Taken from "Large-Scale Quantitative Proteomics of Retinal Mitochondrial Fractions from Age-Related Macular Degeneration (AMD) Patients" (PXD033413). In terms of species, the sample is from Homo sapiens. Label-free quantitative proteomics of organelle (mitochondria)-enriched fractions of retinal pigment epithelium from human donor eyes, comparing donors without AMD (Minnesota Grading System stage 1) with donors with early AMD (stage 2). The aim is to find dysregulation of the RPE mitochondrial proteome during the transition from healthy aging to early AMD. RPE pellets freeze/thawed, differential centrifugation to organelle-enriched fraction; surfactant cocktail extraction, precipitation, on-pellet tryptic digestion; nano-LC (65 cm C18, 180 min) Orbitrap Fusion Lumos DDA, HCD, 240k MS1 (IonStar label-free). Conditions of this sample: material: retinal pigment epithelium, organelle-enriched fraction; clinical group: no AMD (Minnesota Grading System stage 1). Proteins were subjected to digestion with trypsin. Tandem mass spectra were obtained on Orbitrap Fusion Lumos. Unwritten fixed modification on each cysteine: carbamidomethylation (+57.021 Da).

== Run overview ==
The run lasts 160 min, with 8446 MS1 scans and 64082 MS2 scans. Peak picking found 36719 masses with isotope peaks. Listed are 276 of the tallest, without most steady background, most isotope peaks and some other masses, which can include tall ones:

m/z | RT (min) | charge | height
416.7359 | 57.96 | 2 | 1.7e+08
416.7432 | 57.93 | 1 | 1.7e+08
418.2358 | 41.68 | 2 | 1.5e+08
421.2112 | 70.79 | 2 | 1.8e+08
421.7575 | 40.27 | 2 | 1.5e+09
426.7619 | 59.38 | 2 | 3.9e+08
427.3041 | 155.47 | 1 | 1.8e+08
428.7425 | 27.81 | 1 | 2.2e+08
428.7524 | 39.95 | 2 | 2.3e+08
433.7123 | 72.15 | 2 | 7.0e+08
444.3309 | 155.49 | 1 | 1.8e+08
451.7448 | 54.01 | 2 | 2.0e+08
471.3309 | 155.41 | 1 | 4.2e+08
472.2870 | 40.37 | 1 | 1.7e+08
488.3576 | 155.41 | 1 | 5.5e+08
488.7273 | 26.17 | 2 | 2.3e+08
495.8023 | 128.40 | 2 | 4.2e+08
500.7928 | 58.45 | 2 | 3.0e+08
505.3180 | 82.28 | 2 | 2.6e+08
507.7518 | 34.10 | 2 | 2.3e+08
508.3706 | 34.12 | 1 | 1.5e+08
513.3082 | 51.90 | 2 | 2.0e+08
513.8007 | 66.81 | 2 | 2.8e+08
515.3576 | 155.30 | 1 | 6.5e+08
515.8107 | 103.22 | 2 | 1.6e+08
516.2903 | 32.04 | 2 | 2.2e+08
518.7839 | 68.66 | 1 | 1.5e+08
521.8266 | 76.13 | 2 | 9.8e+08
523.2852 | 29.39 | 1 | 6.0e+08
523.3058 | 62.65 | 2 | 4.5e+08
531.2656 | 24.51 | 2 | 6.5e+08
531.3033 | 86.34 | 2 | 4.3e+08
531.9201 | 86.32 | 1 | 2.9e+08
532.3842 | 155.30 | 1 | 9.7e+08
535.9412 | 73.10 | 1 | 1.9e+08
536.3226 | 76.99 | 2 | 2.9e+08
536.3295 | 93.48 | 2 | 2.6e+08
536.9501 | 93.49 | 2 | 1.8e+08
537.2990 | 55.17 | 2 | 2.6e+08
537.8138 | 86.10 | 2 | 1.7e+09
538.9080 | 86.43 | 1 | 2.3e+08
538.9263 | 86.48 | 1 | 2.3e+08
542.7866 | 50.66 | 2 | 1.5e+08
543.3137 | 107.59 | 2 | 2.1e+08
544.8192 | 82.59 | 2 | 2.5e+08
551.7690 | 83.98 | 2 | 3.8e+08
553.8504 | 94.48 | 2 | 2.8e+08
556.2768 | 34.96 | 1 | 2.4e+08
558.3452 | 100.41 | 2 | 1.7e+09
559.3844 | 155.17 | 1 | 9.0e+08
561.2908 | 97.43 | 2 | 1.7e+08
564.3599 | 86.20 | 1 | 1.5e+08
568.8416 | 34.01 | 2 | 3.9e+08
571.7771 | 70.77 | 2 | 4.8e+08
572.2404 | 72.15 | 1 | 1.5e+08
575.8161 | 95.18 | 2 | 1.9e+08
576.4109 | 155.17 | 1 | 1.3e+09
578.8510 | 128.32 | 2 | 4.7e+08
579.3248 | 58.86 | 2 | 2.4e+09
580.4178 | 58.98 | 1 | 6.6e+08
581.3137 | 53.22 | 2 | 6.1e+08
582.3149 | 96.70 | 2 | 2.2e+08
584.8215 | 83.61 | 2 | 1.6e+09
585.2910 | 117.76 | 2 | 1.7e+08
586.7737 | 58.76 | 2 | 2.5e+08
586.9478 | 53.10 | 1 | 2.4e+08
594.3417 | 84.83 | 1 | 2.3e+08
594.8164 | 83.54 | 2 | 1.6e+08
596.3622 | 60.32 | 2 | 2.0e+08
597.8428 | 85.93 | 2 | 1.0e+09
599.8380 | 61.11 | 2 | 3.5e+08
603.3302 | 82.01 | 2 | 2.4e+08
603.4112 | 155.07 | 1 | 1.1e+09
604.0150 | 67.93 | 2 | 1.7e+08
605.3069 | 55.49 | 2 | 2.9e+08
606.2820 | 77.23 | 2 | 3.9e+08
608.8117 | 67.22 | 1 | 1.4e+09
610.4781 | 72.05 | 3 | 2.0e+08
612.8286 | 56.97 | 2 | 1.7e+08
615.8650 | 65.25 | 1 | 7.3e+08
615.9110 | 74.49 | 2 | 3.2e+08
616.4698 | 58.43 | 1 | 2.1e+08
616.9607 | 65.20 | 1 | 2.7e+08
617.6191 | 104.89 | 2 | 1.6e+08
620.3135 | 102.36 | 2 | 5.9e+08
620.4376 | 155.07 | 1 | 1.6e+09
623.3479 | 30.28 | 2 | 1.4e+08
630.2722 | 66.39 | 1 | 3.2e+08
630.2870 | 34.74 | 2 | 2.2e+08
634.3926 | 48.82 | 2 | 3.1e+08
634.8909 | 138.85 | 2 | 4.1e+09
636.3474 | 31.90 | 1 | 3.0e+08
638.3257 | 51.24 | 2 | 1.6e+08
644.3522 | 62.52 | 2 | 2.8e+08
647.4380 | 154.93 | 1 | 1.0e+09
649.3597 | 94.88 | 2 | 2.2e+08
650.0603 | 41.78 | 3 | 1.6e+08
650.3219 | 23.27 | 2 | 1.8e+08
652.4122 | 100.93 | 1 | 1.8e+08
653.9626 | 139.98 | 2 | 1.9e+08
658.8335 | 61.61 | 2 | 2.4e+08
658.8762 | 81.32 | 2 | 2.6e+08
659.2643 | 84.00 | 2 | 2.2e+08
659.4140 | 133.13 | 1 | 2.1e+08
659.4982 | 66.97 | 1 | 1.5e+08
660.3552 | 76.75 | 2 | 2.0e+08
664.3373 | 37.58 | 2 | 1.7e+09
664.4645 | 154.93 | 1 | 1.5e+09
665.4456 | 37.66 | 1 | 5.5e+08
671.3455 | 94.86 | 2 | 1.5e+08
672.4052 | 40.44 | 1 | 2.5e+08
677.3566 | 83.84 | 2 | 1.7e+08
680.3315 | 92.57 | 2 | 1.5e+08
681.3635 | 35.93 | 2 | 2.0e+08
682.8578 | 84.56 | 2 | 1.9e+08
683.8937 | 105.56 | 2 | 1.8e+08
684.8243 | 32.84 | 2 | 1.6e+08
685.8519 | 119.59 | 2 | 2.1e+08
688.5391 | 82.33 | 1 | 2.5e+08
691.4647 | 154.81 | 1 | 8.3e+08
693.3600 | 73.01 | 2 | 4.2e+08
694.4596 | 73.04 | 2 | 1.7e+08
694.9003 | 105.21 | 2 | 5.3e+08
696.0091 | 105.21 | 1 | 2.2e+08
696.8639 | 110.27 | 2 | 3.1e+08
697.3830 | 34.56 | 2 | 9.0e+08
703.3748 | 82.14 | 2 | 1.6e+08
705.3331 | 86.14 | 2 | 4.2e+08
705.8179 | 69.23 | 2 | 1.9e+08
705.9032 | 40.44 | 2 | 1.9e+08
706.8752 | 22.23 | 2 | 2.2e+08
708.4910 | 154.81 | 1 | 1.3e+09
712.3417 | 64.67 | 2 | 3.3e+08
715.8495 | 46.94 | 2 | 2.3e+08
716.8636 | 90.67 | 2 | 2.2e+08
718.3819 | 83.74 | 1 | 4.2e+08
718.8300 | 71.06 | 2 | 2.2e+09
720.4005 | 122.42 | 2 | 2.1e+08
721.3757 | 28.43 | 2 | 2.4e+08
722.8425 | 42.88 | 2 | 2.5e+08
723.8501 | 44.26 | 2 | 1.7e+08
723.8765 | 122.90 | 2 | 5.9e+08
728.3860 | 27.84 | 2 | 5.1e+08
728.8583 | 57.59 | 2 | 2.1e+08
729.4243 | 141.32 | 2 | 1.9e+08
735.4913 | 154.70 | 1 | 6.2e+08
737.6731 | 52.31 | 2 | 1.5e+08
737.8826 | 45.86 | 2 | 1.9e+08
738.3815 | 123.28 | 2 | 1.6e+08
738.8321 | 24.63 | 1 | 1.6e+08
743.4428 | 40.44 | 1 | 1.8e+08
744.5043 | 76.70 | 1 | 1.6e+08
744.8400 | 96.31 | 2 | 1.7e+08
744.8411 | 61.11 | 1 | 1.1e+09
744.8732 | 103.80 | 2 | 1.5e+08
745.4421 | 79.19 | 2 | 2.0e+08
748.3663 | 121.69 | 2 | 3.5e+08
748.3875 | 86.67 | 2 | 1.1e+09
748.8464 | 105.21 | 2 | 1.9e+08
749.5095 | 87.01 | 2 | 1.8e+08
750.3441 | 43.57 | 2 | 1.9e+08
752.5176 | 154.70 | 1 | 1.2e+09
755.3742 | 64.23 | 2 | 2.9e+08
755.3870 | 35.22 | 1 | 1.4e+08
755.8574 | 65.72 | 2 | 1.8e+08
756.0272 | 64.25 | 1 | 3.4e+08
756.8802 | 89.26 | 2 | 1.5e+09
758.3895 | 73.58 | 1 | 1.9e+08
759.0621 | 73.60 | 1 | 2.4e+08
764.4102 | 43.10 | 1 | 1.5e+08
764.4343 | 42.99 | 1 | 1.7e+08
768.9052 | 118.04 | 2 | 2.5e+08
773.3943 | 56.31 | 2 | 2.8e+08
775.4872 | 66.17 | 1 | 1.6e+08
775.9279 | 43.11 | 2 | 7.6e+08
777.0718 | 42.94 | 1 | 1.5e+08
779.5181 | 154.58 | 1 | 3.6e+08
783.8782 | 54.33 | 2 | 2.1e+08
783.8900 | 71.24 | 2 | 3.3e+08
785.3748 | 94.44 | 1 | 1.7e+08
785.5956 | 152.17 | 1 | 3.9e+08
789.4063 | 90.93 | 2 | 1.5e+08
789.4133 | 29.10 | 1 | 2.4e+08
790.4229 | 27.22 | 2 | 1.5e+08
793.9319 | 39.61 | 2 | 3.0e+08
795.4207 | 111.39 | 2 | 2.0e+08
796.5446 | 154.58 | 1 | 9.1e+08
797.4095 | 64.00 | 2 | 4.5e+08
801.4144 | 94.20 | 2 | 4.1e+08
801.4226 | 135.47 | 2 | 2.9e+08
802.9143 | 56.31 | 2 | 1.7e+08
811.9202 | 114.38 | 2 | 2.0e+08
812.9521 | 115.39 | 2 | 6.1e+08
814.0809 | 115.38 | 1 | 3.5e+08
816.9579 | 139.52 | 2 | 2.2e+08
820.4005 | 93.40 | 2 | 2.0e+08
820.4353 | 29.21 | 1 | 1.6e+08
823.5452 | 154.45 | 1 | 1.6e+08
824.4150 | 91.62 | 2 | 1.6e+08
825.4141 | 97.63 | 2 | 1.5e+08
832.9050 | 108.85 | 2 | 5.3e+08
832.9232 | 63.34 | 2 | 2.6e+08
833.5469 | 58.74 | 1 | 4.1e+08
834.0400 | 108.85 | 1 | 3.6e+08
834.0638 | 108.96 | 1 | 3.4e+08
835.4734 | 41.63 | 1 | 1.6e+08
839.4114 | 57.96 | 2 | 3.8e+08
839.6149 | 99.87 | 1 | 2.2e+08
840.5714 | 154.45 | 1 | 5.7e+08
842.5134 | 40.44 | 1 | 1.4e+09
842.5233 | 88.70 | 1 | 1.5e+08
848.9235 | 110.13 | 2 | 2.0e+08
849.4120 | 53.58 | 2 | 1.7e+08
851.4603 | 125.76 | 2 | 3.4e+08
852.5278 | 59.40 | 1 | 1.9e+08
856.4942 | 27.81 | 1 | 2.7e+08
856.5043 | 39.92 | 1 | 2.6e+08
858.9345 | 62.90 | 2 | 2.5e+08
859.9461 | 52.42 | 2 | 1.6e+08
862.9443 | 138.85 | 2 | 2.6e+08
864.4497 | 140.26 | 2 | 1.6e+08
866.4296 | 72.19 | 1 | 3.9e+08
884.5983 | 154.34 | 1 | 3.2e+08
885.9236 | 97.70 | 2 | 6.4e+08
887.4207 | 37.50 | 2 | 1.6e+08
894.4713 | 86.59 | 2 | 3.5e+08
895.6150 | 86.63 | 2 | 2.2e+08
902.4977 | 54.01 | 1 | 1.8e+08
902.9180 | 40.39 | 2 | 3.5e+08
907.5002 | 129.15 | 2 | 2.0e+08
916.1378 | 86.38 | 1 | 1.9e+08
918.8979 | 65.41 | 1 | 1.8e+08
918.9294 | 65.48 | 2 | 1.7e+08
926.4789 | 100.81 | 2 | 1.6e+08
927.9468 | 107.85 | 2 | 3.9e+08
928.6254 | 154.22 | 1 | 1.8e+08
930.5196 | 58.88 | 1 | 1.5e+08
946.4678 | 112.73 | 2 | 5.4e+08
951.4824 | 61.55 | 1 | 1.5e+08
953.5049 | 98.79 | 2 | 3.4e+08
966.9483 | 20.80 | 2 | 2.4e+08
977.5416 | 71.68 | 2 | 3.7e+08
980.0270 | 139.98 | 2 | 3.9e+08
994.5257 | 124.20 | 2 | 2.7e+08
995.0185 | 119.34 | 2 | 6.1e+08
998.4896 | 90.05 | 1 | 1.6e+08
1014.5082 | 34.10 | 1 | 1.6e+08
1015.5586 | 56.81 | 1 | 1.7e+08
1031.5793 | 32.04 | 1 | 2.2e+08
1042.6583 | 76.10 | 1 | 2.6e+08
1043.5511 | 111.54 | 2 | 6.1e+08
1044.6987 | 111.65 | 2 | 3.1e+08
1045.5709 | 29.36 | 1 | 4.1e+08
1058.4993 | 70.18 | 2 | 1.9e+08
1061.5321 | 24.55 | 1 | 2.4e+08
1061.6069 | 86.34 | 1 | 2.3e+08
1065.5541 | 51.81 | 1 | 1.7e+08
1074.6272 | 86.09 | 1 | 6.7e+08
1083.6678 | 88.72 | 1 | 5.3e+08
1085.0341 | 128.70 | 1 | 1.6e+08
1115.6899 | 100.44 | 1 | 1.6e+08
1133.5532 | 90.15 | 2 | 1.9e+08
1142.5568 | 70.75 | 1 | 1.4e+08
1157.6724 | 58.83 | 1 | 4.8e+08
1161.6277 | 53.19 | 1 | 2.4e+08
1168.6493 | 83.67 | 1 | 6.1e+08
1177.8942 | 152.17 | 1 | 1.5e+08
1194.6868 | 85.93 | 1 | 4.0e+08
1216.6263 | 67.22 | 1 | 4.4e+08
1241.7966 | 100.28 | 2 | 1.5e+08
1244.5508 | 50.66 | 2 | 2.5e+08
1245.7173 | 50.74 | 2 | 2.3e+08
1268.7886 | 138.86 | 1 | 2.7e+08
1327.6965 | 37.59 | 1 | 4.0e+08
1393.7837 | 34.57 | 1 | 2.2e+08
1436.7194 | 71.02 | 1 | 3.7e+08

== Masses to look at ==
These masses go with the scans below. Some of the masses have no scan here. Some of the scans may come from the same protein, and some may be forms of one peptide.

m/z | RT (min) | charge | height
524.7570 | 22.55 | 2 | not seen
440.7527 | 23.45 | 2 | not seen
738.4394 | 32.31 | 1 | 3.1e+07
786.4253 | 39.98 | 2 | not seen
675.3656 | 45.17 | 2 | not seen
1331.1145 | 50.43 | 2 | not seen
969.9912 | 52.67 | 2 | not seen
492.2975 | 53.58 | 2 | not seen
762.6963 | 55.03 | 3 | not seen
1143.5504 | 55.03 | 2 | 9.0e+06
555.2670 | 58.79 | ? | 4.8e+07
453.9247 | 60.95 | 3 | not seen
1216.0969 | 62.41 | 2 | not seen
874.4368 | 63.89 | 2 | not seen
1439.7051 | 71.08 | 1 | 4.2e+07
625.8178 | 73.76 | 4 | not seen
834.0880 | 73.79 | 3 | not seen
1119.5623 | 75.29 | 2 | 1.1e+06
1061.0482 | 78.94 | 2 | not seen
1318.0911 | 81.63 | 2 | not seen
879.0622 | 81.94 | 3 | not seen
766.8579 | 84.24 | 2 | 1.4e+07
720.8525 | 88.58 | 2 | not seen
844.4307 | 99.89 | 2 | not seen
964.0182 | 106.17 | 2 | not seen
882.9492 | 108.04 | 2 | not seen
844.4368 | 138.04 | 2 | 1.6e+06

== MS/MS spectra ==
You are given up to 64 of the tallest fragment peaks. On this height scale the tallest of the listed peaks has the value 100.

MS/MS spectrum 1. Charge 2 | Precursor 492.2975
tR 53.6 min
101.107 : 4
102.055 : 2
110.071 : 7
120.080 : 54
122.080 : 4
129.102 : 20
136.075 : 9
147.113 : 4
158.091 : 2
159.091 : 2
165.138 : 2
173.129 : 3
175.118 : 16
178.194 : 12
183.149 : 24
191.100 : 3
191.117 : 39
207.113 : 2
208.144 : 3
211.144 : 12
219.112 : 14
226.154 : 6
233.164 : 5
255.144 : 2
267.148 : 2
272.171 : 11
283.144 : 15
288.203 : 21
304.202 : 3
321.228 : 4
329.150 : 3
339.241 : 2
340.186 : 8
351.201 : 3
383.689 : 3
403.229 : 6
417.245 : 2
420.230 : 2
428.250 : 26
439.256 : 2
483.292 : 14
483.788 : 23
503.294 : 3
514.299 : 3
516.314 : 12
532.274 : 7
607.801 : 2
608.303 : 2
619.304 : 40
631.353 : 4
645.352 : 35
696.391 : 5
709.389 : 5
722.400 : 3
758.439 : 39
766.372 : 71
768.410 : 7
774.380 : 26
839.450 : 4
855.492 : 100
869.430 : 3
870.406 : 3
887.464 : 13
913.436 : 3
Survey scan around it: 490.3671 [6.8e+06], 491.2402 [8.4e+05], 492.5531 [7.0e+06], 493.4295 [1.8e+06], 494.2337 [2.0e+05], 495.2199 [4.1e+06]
Call: KPLEVELR
Certainty: secure, 99%
Also possible: none found
Ion assignments: 101.107 is a1 | 102.055 is imm E | 158.091 is y1-NH3 | 175.118 is y1 | 183.149 is internal PL-CO | 208.144 is b2-H2O | 211.144 is internal PL | 226.154 is b2 | 288.203 is y2 | 321.228 is b3-H2O | 339.241 is b3 | 340.186 is b6-NH3++ | 417.245 is y3 | 428.250 is y7++ | 439.256 is internal PLEV | 483.292 is prec-H2O++ | 483.788 is prec-NH3++ | 516.314 is y4 | 645.352 is y5 | 696.391 is b6 | 758.439 is y6 | 855.492 is y7

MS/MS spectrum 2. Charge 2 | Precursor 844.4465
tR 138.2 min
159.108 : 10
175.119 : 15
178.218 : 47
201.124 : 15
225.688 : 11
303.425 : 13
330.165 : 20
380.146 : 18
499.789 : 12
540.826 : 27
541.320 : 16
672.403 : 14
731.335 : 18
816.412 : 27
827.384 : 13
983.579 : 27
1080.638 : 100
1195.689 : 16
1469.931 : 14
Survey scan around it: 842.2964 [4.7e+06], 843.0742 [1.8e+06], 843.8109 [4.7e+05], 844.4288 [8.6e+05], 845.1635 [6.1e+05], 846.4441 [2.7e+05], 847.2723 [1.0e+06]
Call: DLTYDPPTLLELAAR
Certainty: probable, 90%
Also possible: none found
Ion assignments: 175.119 is y1 | 201.124 is a2 | 330.165 is b3 | 380.146 is internal TYD | 540.826 is y10++ | 672.403 is y6 | 983.579 is y9 | 1080.638 is y10

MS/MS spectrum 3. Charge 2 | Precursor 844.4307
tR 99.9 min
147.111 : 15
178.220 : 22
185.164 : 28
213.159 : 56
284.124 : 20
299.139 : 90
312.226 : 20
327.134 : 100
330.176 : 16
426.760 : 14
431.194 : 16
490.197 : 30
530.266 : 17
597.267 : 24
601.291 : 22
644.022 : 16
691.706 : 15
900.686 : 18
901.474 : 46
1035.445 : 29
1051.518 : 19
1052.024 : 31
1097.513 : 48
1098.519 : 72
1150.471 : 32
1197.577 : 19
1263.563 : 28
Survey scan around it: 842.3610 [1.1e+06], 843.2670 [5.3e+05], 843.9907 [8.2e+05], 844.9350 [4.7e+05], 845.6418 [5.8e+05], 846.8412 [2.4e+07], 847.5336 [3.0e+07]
Call: LVVIIDGLDACEQDK
Certainty: probable, 90%
Also possible: none found
Ion assignments: 147.111 is y1 | 185.164 is a2 | 213.159 is b2 | 312.226 is b3 | 1035.445 is y9 | 1150.471 is y10 | 1263.563 is y11

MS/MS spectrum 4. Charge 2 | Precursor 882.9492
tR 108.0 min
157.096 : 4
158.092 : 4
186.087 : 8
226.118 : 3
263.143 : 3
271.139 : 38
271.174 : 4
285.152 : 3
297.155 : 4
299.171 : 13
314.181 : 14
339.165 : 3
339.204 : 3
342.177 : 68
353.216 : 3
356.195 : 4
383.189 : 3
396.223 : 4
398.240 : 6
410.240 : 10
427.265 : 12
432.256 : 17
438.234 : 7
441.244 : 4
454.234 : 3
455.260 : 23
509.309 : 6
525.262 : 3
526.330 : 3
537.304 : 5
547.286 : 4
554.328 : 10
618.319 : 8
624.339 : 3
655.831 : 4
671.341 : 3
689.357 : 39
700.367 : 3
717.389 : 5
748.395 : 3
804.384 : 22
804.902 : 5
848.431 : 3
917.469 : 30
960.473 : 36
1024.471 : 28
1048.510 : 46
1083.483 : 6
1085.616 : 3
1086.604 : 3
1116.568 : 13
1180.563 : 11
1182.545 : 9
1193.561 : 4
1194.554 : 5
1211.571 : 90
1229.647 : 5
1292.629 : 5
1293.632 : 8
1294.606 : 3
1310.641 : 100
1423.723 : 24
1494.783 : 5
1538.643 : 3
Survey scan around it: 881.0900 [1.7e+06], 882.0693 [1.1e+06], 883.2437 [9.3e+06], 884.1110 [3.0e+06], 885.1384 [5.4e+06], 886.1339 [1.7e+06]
Call: GVNAIVYMIDAADREK
Certainty: secure, 99%
Also possible: none found
Ion assignments: 157.096 is b2 | 158.092 is internal NA-CO | 186.087 is internal NA | 271.139 is b3 | 299.171 is internal NAI | 314.181 is a4 | 342.177 is b4 | 398.240 is internal VNAI | 427.265 is a5 | 432.256 is y3 | 438.234 is b5-NH3 | 455.260 is b5 | 526.330 is a6 | 537.304 is b6-NH3 | 547.286 is y4 | 554.328 is b6 | 618.319 is y5 | 671.341 is y6-H2O | 689.357 is y6 | 700.367 is b7-NH3 | 717.389 is b7 | 804.384 is y7 | 804.902 is y14++ | 848.431 is b8 | 917.469 is y8 | 1048.510 is y9 | 1193.561 is y10-H2O | 1194.554 is y10-NH3 | 1211.571 is y10 | 1292.629 is y11-H2O | 1293.632 is y11-H2O isotope | 1310.641 is y11 | 1423.723 is y12

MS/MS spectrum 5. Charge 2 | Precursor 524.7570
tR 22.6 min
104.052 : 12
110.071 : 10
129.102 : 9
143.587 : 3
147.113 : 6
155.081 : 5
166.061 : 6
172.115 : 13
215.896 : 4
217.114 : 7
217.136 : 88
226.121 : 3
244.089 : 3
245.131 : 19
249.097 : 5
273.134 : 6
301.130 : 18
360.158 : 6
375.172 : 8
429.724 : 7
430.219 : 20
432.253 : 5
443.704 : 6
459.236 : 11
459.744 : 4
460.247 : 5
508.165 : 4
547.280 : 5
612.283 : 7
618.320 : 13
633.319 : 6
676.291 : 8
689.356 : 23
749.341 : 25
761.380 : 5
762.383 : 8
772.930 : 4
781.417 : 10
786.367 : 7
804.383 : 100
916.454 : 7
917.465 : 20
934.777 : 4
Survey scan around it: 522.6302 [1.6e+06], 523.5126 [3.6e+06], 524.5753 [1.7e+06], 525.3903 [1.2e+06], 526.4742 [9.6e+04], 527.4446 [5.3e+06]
Against scan 4, the neutral mass is about 716.38 Da lighter. Recurring here: scan 4's y3, y4, y5, y6, y7 and y8.
Call: MIDAADREK
Certainty: secure, 99%
Also possible: none found
Ion assignments: 104.052 is imm M | 129.102 is y1-H2O | 147.113 is y1 | 217.136 is a2 | 245.131 is b2 | 360.158 is b3 | 432.253 is y3 | 459.236 is y8++ | 547.280 is y4 | 618.320 is y5 | 689.356 is y6 | 786.367 is y7-H2O | 804.383 is y7 | 917.465 is y8

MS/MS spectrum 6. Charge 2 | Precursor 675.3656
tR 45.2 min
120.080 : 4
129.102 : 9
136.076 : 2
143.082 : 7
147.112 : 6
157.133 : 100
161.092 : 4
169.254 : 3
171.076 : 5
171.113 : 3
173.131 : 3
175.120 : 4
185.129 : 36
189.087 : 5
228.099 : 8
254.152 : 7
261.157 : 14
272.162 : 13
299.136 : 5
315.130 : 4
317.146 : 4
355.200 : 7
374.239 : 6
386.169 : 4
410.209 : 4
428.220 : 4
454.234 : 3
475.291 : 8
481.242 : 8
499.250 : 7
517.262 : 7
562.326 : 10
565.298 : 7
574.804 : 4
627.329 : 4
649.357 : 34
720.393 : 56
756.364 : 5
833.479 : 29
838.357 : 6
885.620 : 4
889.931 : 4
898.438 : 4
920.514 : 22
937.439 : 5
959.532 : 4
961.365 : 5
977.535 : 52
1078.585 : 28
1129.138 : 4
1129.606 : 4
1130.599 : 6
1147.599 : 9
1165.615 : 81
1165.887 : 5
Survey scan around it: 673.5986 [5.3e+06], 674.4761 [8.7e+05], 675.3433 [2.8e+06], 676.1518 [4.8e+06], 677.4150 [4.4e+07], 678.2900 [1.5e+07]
Call: AISTGSLASSTLNK
Certainty: secure, 99%
Also possible: none found
Ion assignments: 129.102 is y1-H2O | 147.112 is y1 | 157.133 is a2 | 161.092 is internal ST-CO | 171.076 is internal ST-H2O | 185.129 is b2 | 189.087 is internal ST | 254.152 is b3-H2O | 261.157 is y2 | 272.162 is b3 | 355.200 is b4-H2O | 374.239 is y3 | 475.291 is y4 | 499.250 is b6-H2O | 517.262 is b6 | 562.326 is y5 | 574.804 is y12-NH3++ | 649.357 is y6 | 720.393 is y7 | 833.479 is y8 | 920.514 is y9 | 959.532 is y10-H2O | 977.535 is y10 | 1078.585 is y11 | 1147.599 is y12-H2O | 1165.615 is y12

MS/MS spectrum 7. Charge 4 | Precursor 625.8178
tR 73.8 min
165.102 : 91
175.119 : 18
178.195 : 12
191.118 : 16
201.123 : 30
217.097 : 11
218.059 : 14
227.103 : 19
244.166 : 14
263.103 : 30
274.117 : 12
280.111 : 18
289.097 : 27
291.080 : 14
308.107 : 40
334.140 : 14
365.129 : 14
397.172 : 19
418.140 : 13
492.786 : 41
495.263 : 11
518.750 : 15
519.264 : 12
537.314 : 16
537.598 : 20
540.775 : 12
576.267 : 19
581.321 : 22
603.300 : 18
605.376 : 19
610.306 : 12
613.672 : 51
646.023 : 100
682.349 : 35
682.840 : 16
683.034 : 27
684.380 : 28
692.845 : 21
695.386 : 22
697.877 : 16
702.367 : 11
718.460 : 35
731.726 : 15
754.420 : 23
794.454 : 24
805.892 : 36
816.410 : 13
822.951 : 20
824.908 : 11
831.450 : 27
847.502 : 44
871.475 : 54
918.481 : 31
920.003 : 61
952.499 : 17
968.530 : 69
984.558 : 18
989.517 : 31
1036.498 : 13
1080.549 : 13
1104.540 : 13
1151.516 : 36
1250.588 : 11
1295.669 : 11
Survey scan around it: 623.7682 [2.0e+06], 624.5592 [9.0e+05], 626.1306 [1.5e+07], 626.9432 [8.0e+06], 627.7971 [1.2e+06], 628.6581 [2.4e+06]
Call: FCGAEPPPHLVSSHHELAVLFR
Certainty: secure, 99%
Also possible: none found
Ion assignments: 175.119 is y1 | 218.059 is internal CG | 227.103 is internal EP | 280.111 is a2 | 289.097 is internal CGA | 308.107 is b2 | 365.129 is b3 | 418.140 is internal CGAE | 492.786 is y8++ | 581.321 is y15+++ | 605.376 is y5 | 613.672 is y16+++ | 646.023 is y17+++ | 697.877 is y12++ | 718.460 is y6 | 731.726 is y20+++ | 754.420 is y13++ | 822.951 is y14++ | 847.502 is y7 | 871.475 is y15++ | 920.003 is y16++ | 968.530 is y17++ | 984.558 is y8

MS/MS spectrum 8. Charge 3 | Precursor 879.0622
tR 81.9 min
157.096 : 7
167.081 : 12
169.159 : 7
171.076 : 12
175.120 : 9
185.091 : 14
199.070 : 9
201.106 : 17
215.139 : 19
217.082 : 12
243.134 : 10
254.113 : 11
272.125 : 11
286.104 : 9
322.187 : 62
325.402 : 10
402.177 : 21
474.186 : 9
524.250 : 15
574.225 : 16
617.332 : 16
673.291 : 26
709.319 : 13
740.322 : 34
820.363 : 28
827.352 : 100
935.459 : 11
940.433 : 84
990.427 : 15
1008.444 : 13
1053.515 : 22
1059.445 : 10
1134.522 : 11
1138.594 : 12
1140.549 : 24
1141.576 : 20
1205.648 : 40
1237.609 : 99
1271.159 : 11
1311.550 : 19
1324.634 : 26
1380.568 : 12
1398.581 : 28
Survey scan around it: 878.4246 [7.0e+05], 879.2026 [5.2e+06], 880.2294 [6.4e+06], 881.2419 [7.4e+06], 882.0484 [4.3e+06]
Call: TYHGDVFSTSSESPSIISSESDFR
Certainty: secure, 99%
Also possible: none found
Ion assignments: 157.096 is internal SP-CO | 167.081 is internal SP-H2O | 175.120 is y1 | 185.091 is internal SP | 199.070 is internal SE-H2O | 217.082 is internal SE | 254.113 is y4-NH3++ | 272.125 is internal GDV | 322.187 is y2 | 402.177 is b3 | 524.250 is y4 | 574.225 is b5 | 673.291 is b6 | 740.322 is y6 | 820.363 is b7 | 827.352 is y7 | 940.433 is y8 | 990.427 is b9-H2O | 1008.444 is b9 | 1053.515 is y9 | 1140.549 is y10 | 1237.609 is y11 | 1311.550 is b12 | 1324.634 is y12 | 1380.568 is b13-H2O | 1398.581 is b13

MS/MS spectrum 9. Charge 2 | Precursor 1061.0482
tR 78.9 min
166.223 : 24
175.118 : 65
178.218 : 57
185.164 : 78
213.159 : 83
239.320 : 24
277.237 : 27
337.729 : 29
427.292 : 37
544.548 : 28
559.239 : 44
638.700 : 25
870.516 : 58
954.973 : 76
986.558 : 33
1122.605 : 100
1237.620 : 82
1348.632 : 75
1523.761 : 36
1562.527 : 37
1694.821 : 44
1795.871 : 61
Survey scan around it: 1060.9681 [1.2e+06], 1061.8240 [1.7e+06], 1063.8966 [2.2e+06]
Call: IVITGDGDIDHDQALAQAIR
Certainty: probable, 90%
Also possible: none found
Ion assignments: 175.118 is y1 | 185.164 is a2 | 213.159 is b2 | 427.292 is b4 | 870.516 is y8 | 954.973 is y18++ | 1122.605 is y10 | 1237.620 is y11 | 1694.821 is y16 | 1795.871 is y17

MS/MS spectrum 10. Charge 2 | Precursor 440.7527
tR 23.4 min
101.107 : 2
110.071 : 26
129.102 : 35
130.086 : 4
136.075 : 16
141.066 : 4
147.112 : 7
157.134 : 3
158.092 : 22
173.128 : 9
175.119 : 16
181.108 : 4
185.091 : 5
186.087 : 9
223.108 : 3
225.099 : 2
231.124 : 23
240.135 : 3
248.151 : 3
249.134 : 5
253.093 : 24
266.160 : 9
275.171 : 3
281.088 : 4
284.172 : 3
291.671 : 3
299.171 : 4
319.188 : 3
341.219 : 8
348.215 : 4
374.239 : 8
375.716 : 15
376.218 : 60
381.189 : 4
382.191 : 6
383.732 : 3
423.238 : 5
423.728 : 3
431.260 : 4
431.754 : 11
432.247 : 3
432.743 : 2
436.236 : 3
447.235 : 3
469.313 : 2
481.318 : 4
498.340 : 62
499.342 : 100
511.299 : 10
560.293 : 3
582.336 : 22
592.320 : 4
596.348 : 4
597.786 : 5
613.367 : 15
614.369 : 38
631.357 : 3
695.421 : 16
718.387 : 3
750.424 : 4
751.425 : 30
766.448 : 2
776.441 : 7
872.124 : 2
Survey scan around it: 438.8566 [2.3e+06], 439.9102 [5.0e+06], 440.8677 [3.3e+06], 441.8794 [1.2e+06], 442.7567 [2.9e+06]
Call: NALAHVGAK
Certainty: secure, 99%
Also possible: none found
Ion assignments: 101.107 is imm K | 110.071 is imm H | 129.102 is y1-H2O | 130.086 is y1-NH3 | 147.112 is y1 | 158.092 is a2 | 186.087 is b2 | 275.171 is y3 | 291.671 is y6++ | 299.171 is b3 | 348.215 is y7++ | 374.239 is y4 | 383.732 is y8++ | 511.299 is y5 | 582.336 is y6 | 695.421 is y7
Likely also present: KHDPLLR (2+, m/z 439.76): 175.119 is y1 | 266.160 is b2 | 381.189 is b3 | 498.340 is y4 | 613.367 is y5 | 750.424 is y6

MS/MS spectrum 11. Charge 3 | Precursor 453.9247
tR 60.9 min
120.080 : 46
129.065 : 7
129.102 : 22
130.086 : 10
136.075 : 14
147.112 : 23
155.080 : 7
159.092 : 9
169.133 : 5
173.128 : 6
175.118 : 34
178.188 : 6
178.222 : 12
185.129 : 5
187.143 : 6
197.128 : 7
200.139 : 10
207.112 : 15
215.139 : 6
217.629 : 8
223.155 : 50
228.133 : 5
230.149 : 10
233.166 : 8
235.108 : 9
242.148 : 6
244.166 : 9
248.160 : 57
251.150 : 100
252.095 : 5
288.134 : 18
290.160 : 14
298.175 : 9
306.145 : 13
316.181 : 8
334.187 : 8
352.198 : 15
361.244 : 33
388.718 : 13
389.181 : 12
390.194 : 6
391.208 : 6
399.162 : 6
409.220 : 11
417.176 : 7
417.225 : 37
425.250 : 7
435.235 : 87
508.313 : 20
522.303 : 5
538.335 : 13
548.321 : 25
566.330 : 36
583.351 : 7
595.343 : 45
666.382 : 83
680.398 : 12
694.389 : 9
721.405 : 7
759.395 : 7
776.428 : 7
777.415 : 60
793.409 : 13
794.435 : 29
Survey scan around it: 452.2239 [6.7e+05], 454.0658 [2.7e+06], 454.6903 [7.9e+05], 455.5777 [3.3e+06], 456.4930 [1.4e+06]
Call: HITTLQASFLTK
Certainty: secure, 99%
Also possible: none found
Ion assignments: 120.080 is imm F | 129.102 is y1-H2O | 130.086 is y1-NH3 | 147.112 is y1 | 187.143 is internal IT-CO | 197.128 is internal IT-H2O | 207.112 is internal SF-CO | 215.139 is internal IT | 223.155 is a2 | 230.149 is y2-H2O | 235.108 is internal SF | 242.148 is internal LQ | 248.160 is y2 | 251.150 is b2 | 288.134 is internal ASF-H2O | 298.175 is y5++ | 306.145 is internal ASF | 334.187 is b3-H2O | 352.198 is b3 | 361.244 is y3 | 388.718 is y7-H2O++ | 435.235 is b4-H2O | 508.313 is y4 | 538.335 is a5 | 548.321 is b5-H2O | 566.330 is b5 | 595.343 is y5 | 666.382 is y6 | 694.389 is b6 | 776.428 is y7-H2O | 777.415 is y7-NH3 | 794.435 is y7

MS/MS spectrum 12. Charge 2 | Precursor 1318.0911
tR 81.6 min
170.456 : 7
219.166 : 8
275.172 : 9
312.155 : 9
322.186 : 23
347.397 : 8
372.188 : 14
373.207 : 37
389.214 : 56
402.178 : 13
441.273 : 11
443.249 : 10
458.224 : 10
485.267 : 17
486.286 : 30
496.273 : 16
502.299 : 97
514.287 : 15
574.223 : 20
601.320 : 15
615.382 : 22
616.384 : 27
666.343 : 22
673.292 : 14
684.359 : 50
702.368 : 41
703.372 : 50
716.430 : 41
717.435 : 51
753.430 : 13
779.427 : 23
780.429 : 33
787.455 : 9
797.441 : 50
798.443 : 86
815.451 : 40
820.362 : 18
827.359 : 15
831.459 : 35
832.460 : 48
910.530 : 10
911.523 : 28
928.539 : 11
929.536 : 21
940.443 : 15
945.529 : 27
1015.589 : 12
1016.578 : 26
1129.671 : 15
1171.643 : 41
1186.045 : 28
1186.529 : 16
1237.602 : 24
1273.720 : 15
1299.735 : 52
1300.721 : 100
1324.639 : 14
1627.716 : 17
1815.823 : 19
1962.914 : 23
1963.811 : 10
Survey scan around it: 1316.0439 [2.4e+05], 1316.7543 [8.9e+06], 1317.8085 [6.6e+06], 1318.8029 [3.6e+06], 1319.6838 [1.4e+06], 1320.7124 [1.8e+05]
Same neutral mass as scan 8, in a different charge state and at about the same time. Recurring here: scan 8's b5, b6, b7, y2, y7, y8, y11 and y12.
Call: TYHGDVFSTSSESPSIISSESDFR
Certainty: probable, 90%
Also possible: none found
Ion assignments: 322.186 is y2 | 402.178 is b3 | 574.223 is b5 | 673.292 is b6 | 820.362 is b7 | 827.359 is y7 | 940.443 is y8 | 1186.045 is y22++ | 1237.602 is y11 | 1324.639 is y12 | 1627.716 is y15 | 1815.823 is y17 | 1962.914 is y18

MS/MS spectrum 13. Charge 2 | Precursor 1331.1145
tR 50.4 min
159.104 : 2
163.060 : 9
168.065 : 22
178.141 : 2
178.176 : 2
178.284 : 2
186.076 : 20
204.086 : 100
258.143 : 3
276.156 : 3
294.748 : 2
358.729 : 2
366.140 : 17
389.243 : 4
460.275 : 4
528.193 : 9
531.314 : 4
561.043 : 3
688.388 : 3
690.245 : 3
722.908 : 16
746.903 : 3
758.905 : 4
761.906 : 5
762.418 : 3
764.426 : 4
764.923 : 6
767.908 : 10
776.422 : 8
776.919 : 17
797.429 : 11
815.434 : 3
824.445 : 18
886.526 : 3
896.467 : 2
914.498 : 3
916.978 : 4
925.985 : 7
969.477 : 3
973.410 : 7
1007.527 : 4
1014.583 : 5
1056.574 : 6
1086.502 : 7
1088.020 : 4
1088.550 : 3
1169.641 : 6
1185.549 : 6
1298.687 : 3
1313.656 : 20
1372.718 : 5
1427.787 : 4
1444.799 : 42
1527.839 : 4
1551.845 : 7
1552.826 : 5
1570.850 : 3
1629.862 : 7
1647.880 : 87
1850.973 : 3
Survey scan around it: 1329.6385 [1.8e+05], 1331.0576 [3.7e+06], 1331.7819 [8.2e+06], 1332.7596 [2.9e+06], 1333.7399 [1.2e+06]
Call: N[Glycan:HexNAc2Hex5]STKQEILAALEK
Certainty: probable, 90%
Also possible: none found
Ion assignments: 168.065 is oxonium HexNAc-2H2O | 186.076 is oxonium HexNAc-H2O | 204.086 is oxonium HexNAc | 258.143 is y2-H2O | 276.156 is y2 | 366.140 is oxonium HexHexNAc | 389.243 is y3 | 460.275 is y4 | 528.193 is oxonium Hex2HexNAc | 531.314 is y5 | 722.908 is Y0++ | 824.445 is Y1++ | 886.526 is y8 | 896.467 is b8-H2O | 914.498 is b8 | 925.985 is Y2++ | 1014.583 is y9 | 1056.574 is b10 | 1088.020 is Y4++ | 1169.641 is b11 | 1298.687 is b12 | 1444.799 is Y0 | 1647.880 is Y1 | 1850.973 is Y2

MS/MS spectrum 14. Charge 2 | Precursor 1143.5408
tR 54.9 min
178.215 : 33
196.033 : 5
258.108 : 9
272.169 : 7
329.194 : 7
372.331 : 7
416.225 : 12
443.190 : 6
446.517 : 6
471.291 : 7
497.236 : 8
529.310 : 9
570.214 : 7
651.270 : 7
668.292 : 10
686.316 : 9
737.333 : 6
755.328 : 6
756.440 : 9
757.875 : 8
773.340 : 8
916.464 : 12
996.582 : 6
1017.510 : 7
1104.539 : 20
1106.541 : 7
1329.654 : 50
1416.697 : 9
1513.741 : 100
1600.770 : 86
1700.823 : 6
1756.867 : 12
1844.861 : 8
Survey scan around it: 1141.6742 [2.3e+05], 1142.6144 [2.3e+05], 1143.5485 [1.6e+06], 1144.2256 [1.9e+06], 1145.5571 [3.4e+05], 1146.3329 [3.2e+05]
Call: GQQESGVSPSPQSTCGGLLSGPR
Certainty: secure, 99%
Also possible: none found
Ion assignments: 258.108 is internal QE | 272.169 is y2 | 329.194 is y3 | 416.225 is y4 | 443.190 is b4 | 497.236 is internal PSPQS | 529.310 is y5 | 570.214 is b6-NH3 | 668.292 is b7-H2O | 686.316 is b7 | 755.328 is b8-H2O | 756.440 is y8 | 773.340 is b8 | 916.464 is y9 | 1017.510 is y10 | 1104.539 is y11 | 1329.654 is y13 | 1416.697 is y14 | 1513.741 is y15 | 1600.770 is y16 | 1756.867 is y18

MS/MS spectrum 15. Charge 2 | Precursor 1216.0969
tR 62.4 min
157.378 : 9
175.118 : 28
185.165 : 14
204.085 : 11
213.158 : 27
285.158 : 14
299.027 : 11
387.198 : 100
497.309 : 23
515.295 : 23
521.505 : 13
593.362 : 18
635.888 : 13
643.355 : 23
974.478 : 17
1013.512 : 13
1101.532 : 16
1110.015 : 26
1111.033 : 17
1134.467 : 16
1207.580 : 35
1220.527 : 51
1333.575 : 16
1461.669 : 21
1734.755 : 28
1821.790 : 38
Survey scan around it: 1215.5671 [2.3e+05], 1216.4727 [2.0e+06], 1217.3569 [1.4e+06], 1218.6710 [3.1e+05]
Call: LVLGNLSGTDQLSCNSEQKPDR
Certainty: probable, 90%
Also possible: none found
Ion assignments: 175.118 is y1 | 185.165 is a2 | 213.158 is b2 | 387.198 is y3 | 497.309 is b5 | 515.295 is y4 | 593.362 is b6-NH3 | 643.355 is y5 | 1110.015 is y20++ | 1207.580 is prec-NH3++ | 1220.527 is y10 | 1461.669 is y12 | 1734.755 is y15 | 1821.790 is y16

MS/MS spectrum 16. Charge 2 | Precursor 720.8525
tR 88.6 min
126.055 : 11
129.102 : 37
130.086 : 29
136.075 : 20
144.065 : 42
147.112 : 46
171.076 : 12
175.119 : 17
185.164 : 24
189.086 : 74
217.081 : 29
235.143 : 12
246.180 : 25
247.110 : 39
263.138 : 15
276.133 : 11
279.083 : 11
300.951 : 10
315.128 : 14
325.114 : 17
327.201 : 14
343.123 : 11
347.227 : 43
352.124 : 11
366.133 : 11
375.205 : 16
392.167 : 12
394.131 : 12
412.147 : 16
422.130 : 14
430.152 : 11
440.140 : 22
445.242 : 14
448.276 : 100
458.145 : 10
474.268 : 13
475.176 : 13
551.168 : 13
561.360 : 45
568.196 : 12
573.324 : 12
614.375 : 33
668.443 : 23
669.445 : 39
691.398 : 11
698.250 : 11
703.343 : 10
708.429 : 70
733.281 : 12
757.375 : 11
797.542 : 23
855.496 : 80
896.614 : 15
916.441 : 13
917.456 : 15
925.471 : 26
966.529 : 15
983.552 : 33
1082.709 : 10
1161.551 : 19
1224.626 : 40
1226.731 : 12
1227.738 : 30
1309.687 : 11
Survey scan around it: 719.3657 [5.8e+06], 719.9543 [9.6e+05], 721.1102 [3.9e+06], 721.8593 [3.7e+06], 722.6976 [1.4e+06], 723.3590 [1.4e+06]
Call: DTN[Ammonia-loss]GSQFFITTVK
Certainty: favoured, 70%
Also possible: none found
Ion assignments: 129.102 is y1-H2O | 130.086 is y1-NH3 | 147.112 is y1 | 189.086 is a2 | 217.081 is b2 | 246.180 is y2 | 276.133 is internal QF | 343.123 is internal TN[Ammonia-loss]GS | 347.227 is y3 | 430.152 is a5 | 440.140 is b5-H2O | 448.276 is y4 | 458.145 is b5 | 561.360 is y5 | 568.196 is b6-H2O | 691.398 is y6-NH3 | 708.429 is y6 | 733.281 is b7 | 855.496 is y7 | 966.529 is y8-NH3 | 983.552 is y8 | 1224.626 is y11

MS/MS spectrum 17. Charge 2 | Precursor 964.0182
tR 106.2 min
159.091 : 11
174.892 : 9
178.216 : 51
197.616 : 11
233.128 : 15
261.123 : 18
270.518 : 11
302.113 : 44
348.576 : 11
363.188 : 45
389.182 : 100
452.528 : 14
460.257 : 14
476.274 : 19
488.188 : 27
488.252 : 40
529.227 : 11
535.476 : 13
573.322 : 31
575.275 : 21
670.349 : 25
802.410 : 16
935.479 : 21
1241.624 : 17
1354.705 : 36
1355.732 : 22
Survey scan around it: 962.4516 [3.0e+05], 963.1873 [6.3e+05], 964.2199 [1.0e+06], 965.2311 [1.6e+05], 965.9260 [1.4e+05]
Call: CRPDQLTGLSLLPLSEK
Certainty: probable, 90%
Also possible: none found
Ion assignments: 363.188 is y3 | 476.274 is y4 | 529.227 is b4 | 573.322 is y5 | 1241.624 is b11 | 1354.705 is b12

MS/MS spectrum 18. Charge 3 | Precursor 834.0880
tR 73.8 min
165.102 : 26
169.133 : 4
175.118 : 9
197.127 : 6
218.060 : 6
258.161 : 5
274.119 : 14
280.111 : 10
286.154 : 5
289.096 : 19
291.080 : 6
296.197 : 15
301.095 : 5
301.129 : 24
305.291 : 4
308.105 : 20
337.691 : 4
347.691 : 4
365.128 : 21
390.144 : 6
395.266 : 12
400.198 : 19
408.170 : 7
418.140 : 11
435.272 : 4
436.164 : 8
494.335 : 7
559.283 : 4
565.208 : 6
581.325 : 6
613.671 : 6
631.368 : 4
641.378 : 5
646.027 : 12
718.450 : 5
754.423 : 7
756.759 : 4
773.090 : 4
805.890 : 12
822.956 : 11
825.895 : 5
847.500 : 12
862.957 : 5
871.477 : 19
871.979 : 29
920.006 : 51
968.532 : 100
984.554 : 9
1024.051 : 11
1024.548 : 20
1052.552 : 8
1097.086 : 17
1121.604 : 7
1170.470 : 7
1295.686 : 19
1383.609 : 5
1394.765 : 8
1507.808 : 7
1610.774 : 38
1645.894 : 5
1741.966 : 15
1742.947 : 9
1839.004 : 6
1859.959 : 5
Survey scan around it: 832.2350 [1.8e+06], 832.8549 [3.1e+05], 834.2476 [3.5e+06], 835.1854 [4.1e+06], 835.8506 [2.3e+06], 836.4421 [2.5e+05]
Same neutral mass as scan 7, at another charge and at about the same time. The peaks in common include that scan's y6, y7, y8, y13++, y14++, y15++, y16++ and y17++.
Call: FCGAEPPPHLVSSHHELAVLFR
Certainty: secure, 99%
Also possible: none found
Ion assignments: 175.118 is y1 | 218.060 is internal CG | 280.111 is a2 | 289.096 is internal CGA | 308.105 is b2 | 365.128 is b3 | 408.170 is a4 | 418.140 is internal CGAE | 435.272 is y3 | 436.164 is b4 | 565.208 is b5 | 641.378 is internal PPPHLV | 718.450 is y6 | 754.423 is y13++ | 822.956 is y14++ | 847.500 is y7 | 862.957 is y15-NH3++ | 871.477 is y15++ | 871.979 is y15++ isotope | 920.006 is y16++ | 968.532 is y17++ | 984.554 is y8 | 1024.051 is y18-H2O++ | 1024.548 is y18-NH3++ | 1097.086 is y20++ | 1121.604 is y9 | 1295.686 is y11 | 1394.765 is y12 | 1507.808 is y13 | 1741.966 is y15 | 1839.004 is y16

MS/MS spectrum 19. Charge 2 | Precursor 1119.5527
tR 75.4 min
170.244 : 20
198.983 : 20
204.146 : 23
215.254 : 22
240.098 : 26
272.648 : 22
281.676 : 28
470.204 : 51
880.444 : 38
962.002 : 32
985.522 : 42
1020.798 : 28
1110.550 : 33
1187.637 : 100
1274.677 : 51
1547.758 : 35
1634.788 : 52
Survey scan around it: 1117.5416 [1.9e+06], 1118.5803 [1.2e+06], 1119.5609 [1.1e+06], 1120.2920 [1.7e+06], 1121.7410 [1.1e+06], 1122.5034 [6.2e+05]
Call: QQFTVSSGESPPLSAGNIYQK
Certainty: probable, 90%
Also possible: none found
Ion assignments: 240.098 is b2-NH3 | 880.444 is y8 | 1110.550 is prec-H2O++ | 1187.637 is y11 | 1547.758 is y15 | 1634.788 is y16

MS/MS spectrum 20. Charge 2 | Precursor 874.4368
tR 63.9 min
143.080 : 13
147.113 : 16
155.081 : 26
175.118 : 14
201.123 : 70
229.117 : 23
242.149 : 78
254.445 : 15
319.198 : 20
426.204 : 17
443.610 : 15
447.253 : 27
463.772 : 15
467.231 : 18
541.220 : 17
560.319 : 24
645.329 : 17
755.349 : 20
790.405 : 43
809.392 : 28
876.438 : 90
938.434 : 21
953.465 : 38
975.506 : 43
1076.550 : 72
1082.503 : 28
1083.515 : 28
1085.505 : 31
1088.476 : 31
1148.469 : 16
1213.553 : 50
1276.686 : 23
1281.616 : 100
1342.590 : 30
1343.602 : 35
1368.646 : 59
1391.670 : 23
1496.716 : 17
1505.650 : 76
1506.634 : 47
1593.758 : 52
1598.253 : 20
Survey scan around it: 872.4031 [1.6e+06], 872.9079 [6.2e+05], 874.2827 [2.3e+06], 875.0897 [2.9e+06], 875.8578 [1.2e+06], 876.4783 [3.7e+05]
Call: DIQDSLTVSNEVQTAK
Certainty: secure, 99%
Also possible: none found
Ion assignments: 147.113 is y1 | 201.123 is a2 | 229.117 is b2 | 319.198 is y3 | 447.253 is y4 | 541.220 is b5-H2O | 755.349 is b7-H2O | 876.438 is y8 | 975.506 is y9 | 1076.550 is y10 | 1276.686 is y12
Likely also present: IQYEMEYTEGISQR (2+, m/z 873.90): 175.118 is y1 | 242.149 is b2 | 790.405 is y7 | 953.465 is y8 | 1082.503 is y9 | 1213.553 is y10 | 1342.590 is y11 | 1505.650 is y12

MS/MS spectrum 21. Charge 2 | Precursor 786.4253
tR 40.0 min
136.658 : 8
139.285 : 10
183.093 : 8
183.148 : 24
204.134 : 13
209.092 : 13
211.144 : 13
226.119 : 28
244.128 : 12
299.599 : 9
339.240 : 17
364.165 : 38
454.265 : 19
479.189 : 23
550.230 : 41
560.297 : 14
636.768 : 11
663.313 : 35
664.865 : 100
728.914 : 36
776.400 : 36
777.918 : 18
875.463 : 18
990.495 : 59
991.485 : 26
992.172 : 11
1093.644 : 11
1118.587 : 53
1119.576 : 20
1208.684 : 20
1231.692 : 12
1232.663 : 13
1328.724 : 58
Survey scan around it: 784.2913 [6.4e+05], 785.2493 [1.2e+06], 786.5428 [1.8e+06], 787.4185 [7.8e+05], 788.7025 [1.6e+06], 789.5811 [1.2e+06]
Call: DKPLKDVIIADCGK
Certainty: secure, 99%
Also possible: none found
Ion assignments: 183.148 is internal PL-CO | 204.134 is y2 | 211.144 is internal PL | 226.119 is b2-H2O | 244.128 is b2 | 339.240 is internal KPL | 364.165 is y3 | 454.265 is b4 | 479.189 is y4 | 550.230 is y5 | 663.313 is y6 | 664.865 is y12++ | 728.914 is y13++ | 776.400 is y7 | 777.918 is prec-NH3++ | 875.463 is y8 | 990.495 is y9 | 1093.644 is b10 | 1118.587 is y10 | 1208.684 is b11 | 1231.692 is y11 | 1328.724 is y12

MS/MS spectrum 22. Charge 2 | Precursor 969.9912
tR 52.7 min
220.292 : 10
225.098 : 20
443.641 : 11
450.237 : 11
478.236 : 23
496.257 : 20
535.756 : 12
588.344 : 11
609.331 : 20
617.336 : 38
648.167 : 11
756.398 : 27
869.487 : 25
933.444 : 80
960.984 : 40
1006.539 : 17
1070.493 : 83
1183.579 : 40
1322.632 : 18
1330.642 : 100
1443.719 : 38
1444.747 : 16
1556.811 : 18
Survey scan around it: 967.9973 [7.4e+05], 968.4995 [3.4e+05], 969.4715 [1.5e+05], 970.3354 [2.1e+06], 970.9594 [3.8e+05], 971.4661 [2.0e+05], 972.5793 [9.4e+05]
Call: HSASLIFLHGSGDSGQGLR
Certainty: probable, 90%
Also possible: none found
Ion assignments: 225.098 is b2 | 478.236 is b5-H2O | 496.257 is b5 | 535.756 is y11++ | 609.331 is b6 | 617.336 is y6 | 756.398 is b7 | 869.487 is b8 | 933.444 is y10 | 960.984 is prec-H2O++ | 1006.539 is b9 | 1070.493 is y11 | 1183.579 is y12 | 1322.632 is b13 | 1330.642 is y13 | 1443.719 is y14 | 1556.811 is y15

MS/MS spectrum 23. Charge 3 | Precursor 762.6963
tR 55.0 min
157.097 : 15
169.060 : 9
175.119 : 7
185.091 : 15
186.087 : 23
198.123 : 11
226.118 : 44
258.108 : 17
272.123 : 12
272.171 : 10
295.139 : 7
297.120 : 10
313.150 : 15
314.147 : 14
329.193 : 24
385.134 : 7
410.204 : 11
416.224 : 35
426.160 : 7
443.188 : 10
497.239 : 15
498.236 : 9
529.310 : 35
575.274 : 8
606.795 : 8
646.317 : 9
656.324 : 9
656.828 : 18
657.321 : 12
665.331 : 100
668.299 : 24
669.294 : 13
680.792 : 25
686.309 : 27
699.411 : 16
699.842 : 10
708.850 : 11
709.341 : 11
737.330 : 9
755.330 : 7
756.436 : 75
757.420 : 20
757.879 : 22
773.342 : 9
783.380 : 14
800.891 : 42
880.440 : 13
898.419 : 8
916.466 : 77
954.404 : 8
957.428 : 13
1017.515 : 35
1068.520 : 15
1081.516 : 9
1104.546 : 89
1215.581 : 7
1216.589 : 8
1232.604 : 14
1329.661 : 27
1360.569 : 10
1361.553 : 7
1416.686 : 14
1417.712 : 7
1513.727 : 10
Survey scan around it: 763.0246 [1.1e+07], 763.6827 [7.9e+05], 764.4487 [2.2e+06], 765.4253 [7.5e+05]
The same neutral mass as scan 14, at another charge and at about the same time. Recurring here: scan 14's y5, y8, y9, y10, y11, y13, y14 and y15.
Call: GQQESGVSPSPQSTCGGLLSGPR
Certainty: secure, 99%
Also possible: none found
Ion assignments: 157.097 is internal GV | 169.060 is b2-NH3 | 175.119 is y1 | 185.091 is internal SP | 186.087 is b2 | 198.123 is internal PQ-CO | 226.118 is internal PQ | 258.108 is internal QE | 272.123 is internal SPS | 272.171 is y2 | 295.139 is internal SPQ-H2O | 297.120 is b3-NH3 | 313.150 is internal SPQ | 314.147 is b3 | 329.193 is y3 | 410.204 is internal PSPQ | 416.224 is y4 | 426.160 is b4-NH3 | 443.188 is b4 | 497.239 is internal PSPQS | 529.310 is y5 | 656.324 is y13-H2O++ | 665.331 is y13++ | 668.299 is b7-H2O | 686.309 is b7 | 699.411 is y7 | 699.842 is y14-H2O++ | 708.850 is y14++ | 755.330 is b8-H2O | 756.436 is y8 | 773.342 is b8 | 800.891 is y16++ | 916.466 is y9 | 957.428 is b10 | 1017.515 is y10 | 1104.546 is y11 | 1215.581 is y12-NH3 | 1216.589 is y12-NH3 isotope | 1232.604 is y12 | 1329.661 is y13 | 1416.686 is y14 | 1513.727 is y15

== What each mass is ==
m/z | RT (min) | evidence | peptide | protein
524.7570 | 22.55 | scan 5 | MIDAADREK | ARL8B
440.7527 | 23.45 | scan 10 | NALAHVGAK | LRATD2
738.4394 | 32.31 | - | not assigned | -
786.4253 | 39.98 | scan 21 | DKPLKDVIIADCGK | PPIB
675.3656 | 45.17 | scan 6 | AISTGSLASSTLNK | PTPN13
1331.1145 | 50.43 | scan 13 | N[Glycan:HexNAc2Hex5]STKQEILAALEK | PSAP
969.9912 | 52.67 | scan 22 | HSASLIFLHGSGDSGQGLR | LYPLAL1
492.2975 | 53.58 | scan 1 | KPLEVELR | TMED10
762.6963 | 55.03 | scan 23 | GQQESGVSPSPQSTCGGLLSGPR | MFRP
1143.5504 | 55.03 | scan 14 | GQQESGVSPSPQSTCGGLLSGPR | MFRP
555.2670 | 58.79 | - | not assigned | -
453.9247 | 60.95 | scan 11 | HITTLQASFLTK | RAB21
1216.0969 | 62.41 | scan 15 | LVLGNLSGTDQLSCNSEQKPDR | PTPN13
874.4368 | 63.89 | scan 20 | DIQDSLTVSNEVQTAK | CAPZA2
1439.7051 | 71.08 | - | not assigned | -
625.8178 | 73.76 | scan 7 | FCGAEPPPHLVSSHHELAVLFR | MFRP
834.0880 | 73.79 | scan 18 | FCGAEPPPHLVSSHHELAVLFR | MFRP
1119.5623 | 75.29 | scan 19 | QQFTVSSGESPPLSAGNIYQK | WDR81
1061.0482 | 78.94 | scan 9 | IVITGDGDIDHDQALAQAIR | EPB41L2
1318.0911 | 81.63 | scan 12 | TYHGDVFSTSSESPSIISSESDFR | PTPN13
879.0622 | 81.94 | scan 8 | TYHGDVFSTSSESPSIISSESDFR | PTPN13
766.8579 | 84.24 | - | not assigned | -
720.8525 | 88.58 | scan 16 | DTN[Ammonia-loss]GSQFFITTVK (uncertain) | PPIB, if the peptide is right
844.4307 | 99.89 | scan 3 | LVVIIDGLDACEQDK | KIDINS220
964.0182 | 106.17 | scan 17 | CRPDQLTGLSLLPLSEK | PLEC
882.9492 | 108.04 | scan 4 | GVNAIVYMIDAADREK | ARL8B
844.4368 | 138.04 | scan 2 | DLTYDPPTLLELAAR | LRRC58

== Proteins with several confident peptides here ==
- Scans 4 and 5: 2 peptides of ADP-ribosylation factor-like protein 8B (ARL8B, Q9NVJ2). These scans cover residues 88-103 of its 186 residues.
- Scans 6, 8, 12 and 15: 3 peptides of Tyrosine-protein phosphatase non-receptor type 13 (PTPN13, Q12923). These scans cover residues 175-196, 406-429 and 906-919 of its 2485 residues.
- Scans 7, 14, 18 and 23: 2 peptides of Membrane frizzled-related protein (MFRP, Q9BY79). These scans cover residues 130-152 and 376-397 of its 579 residues.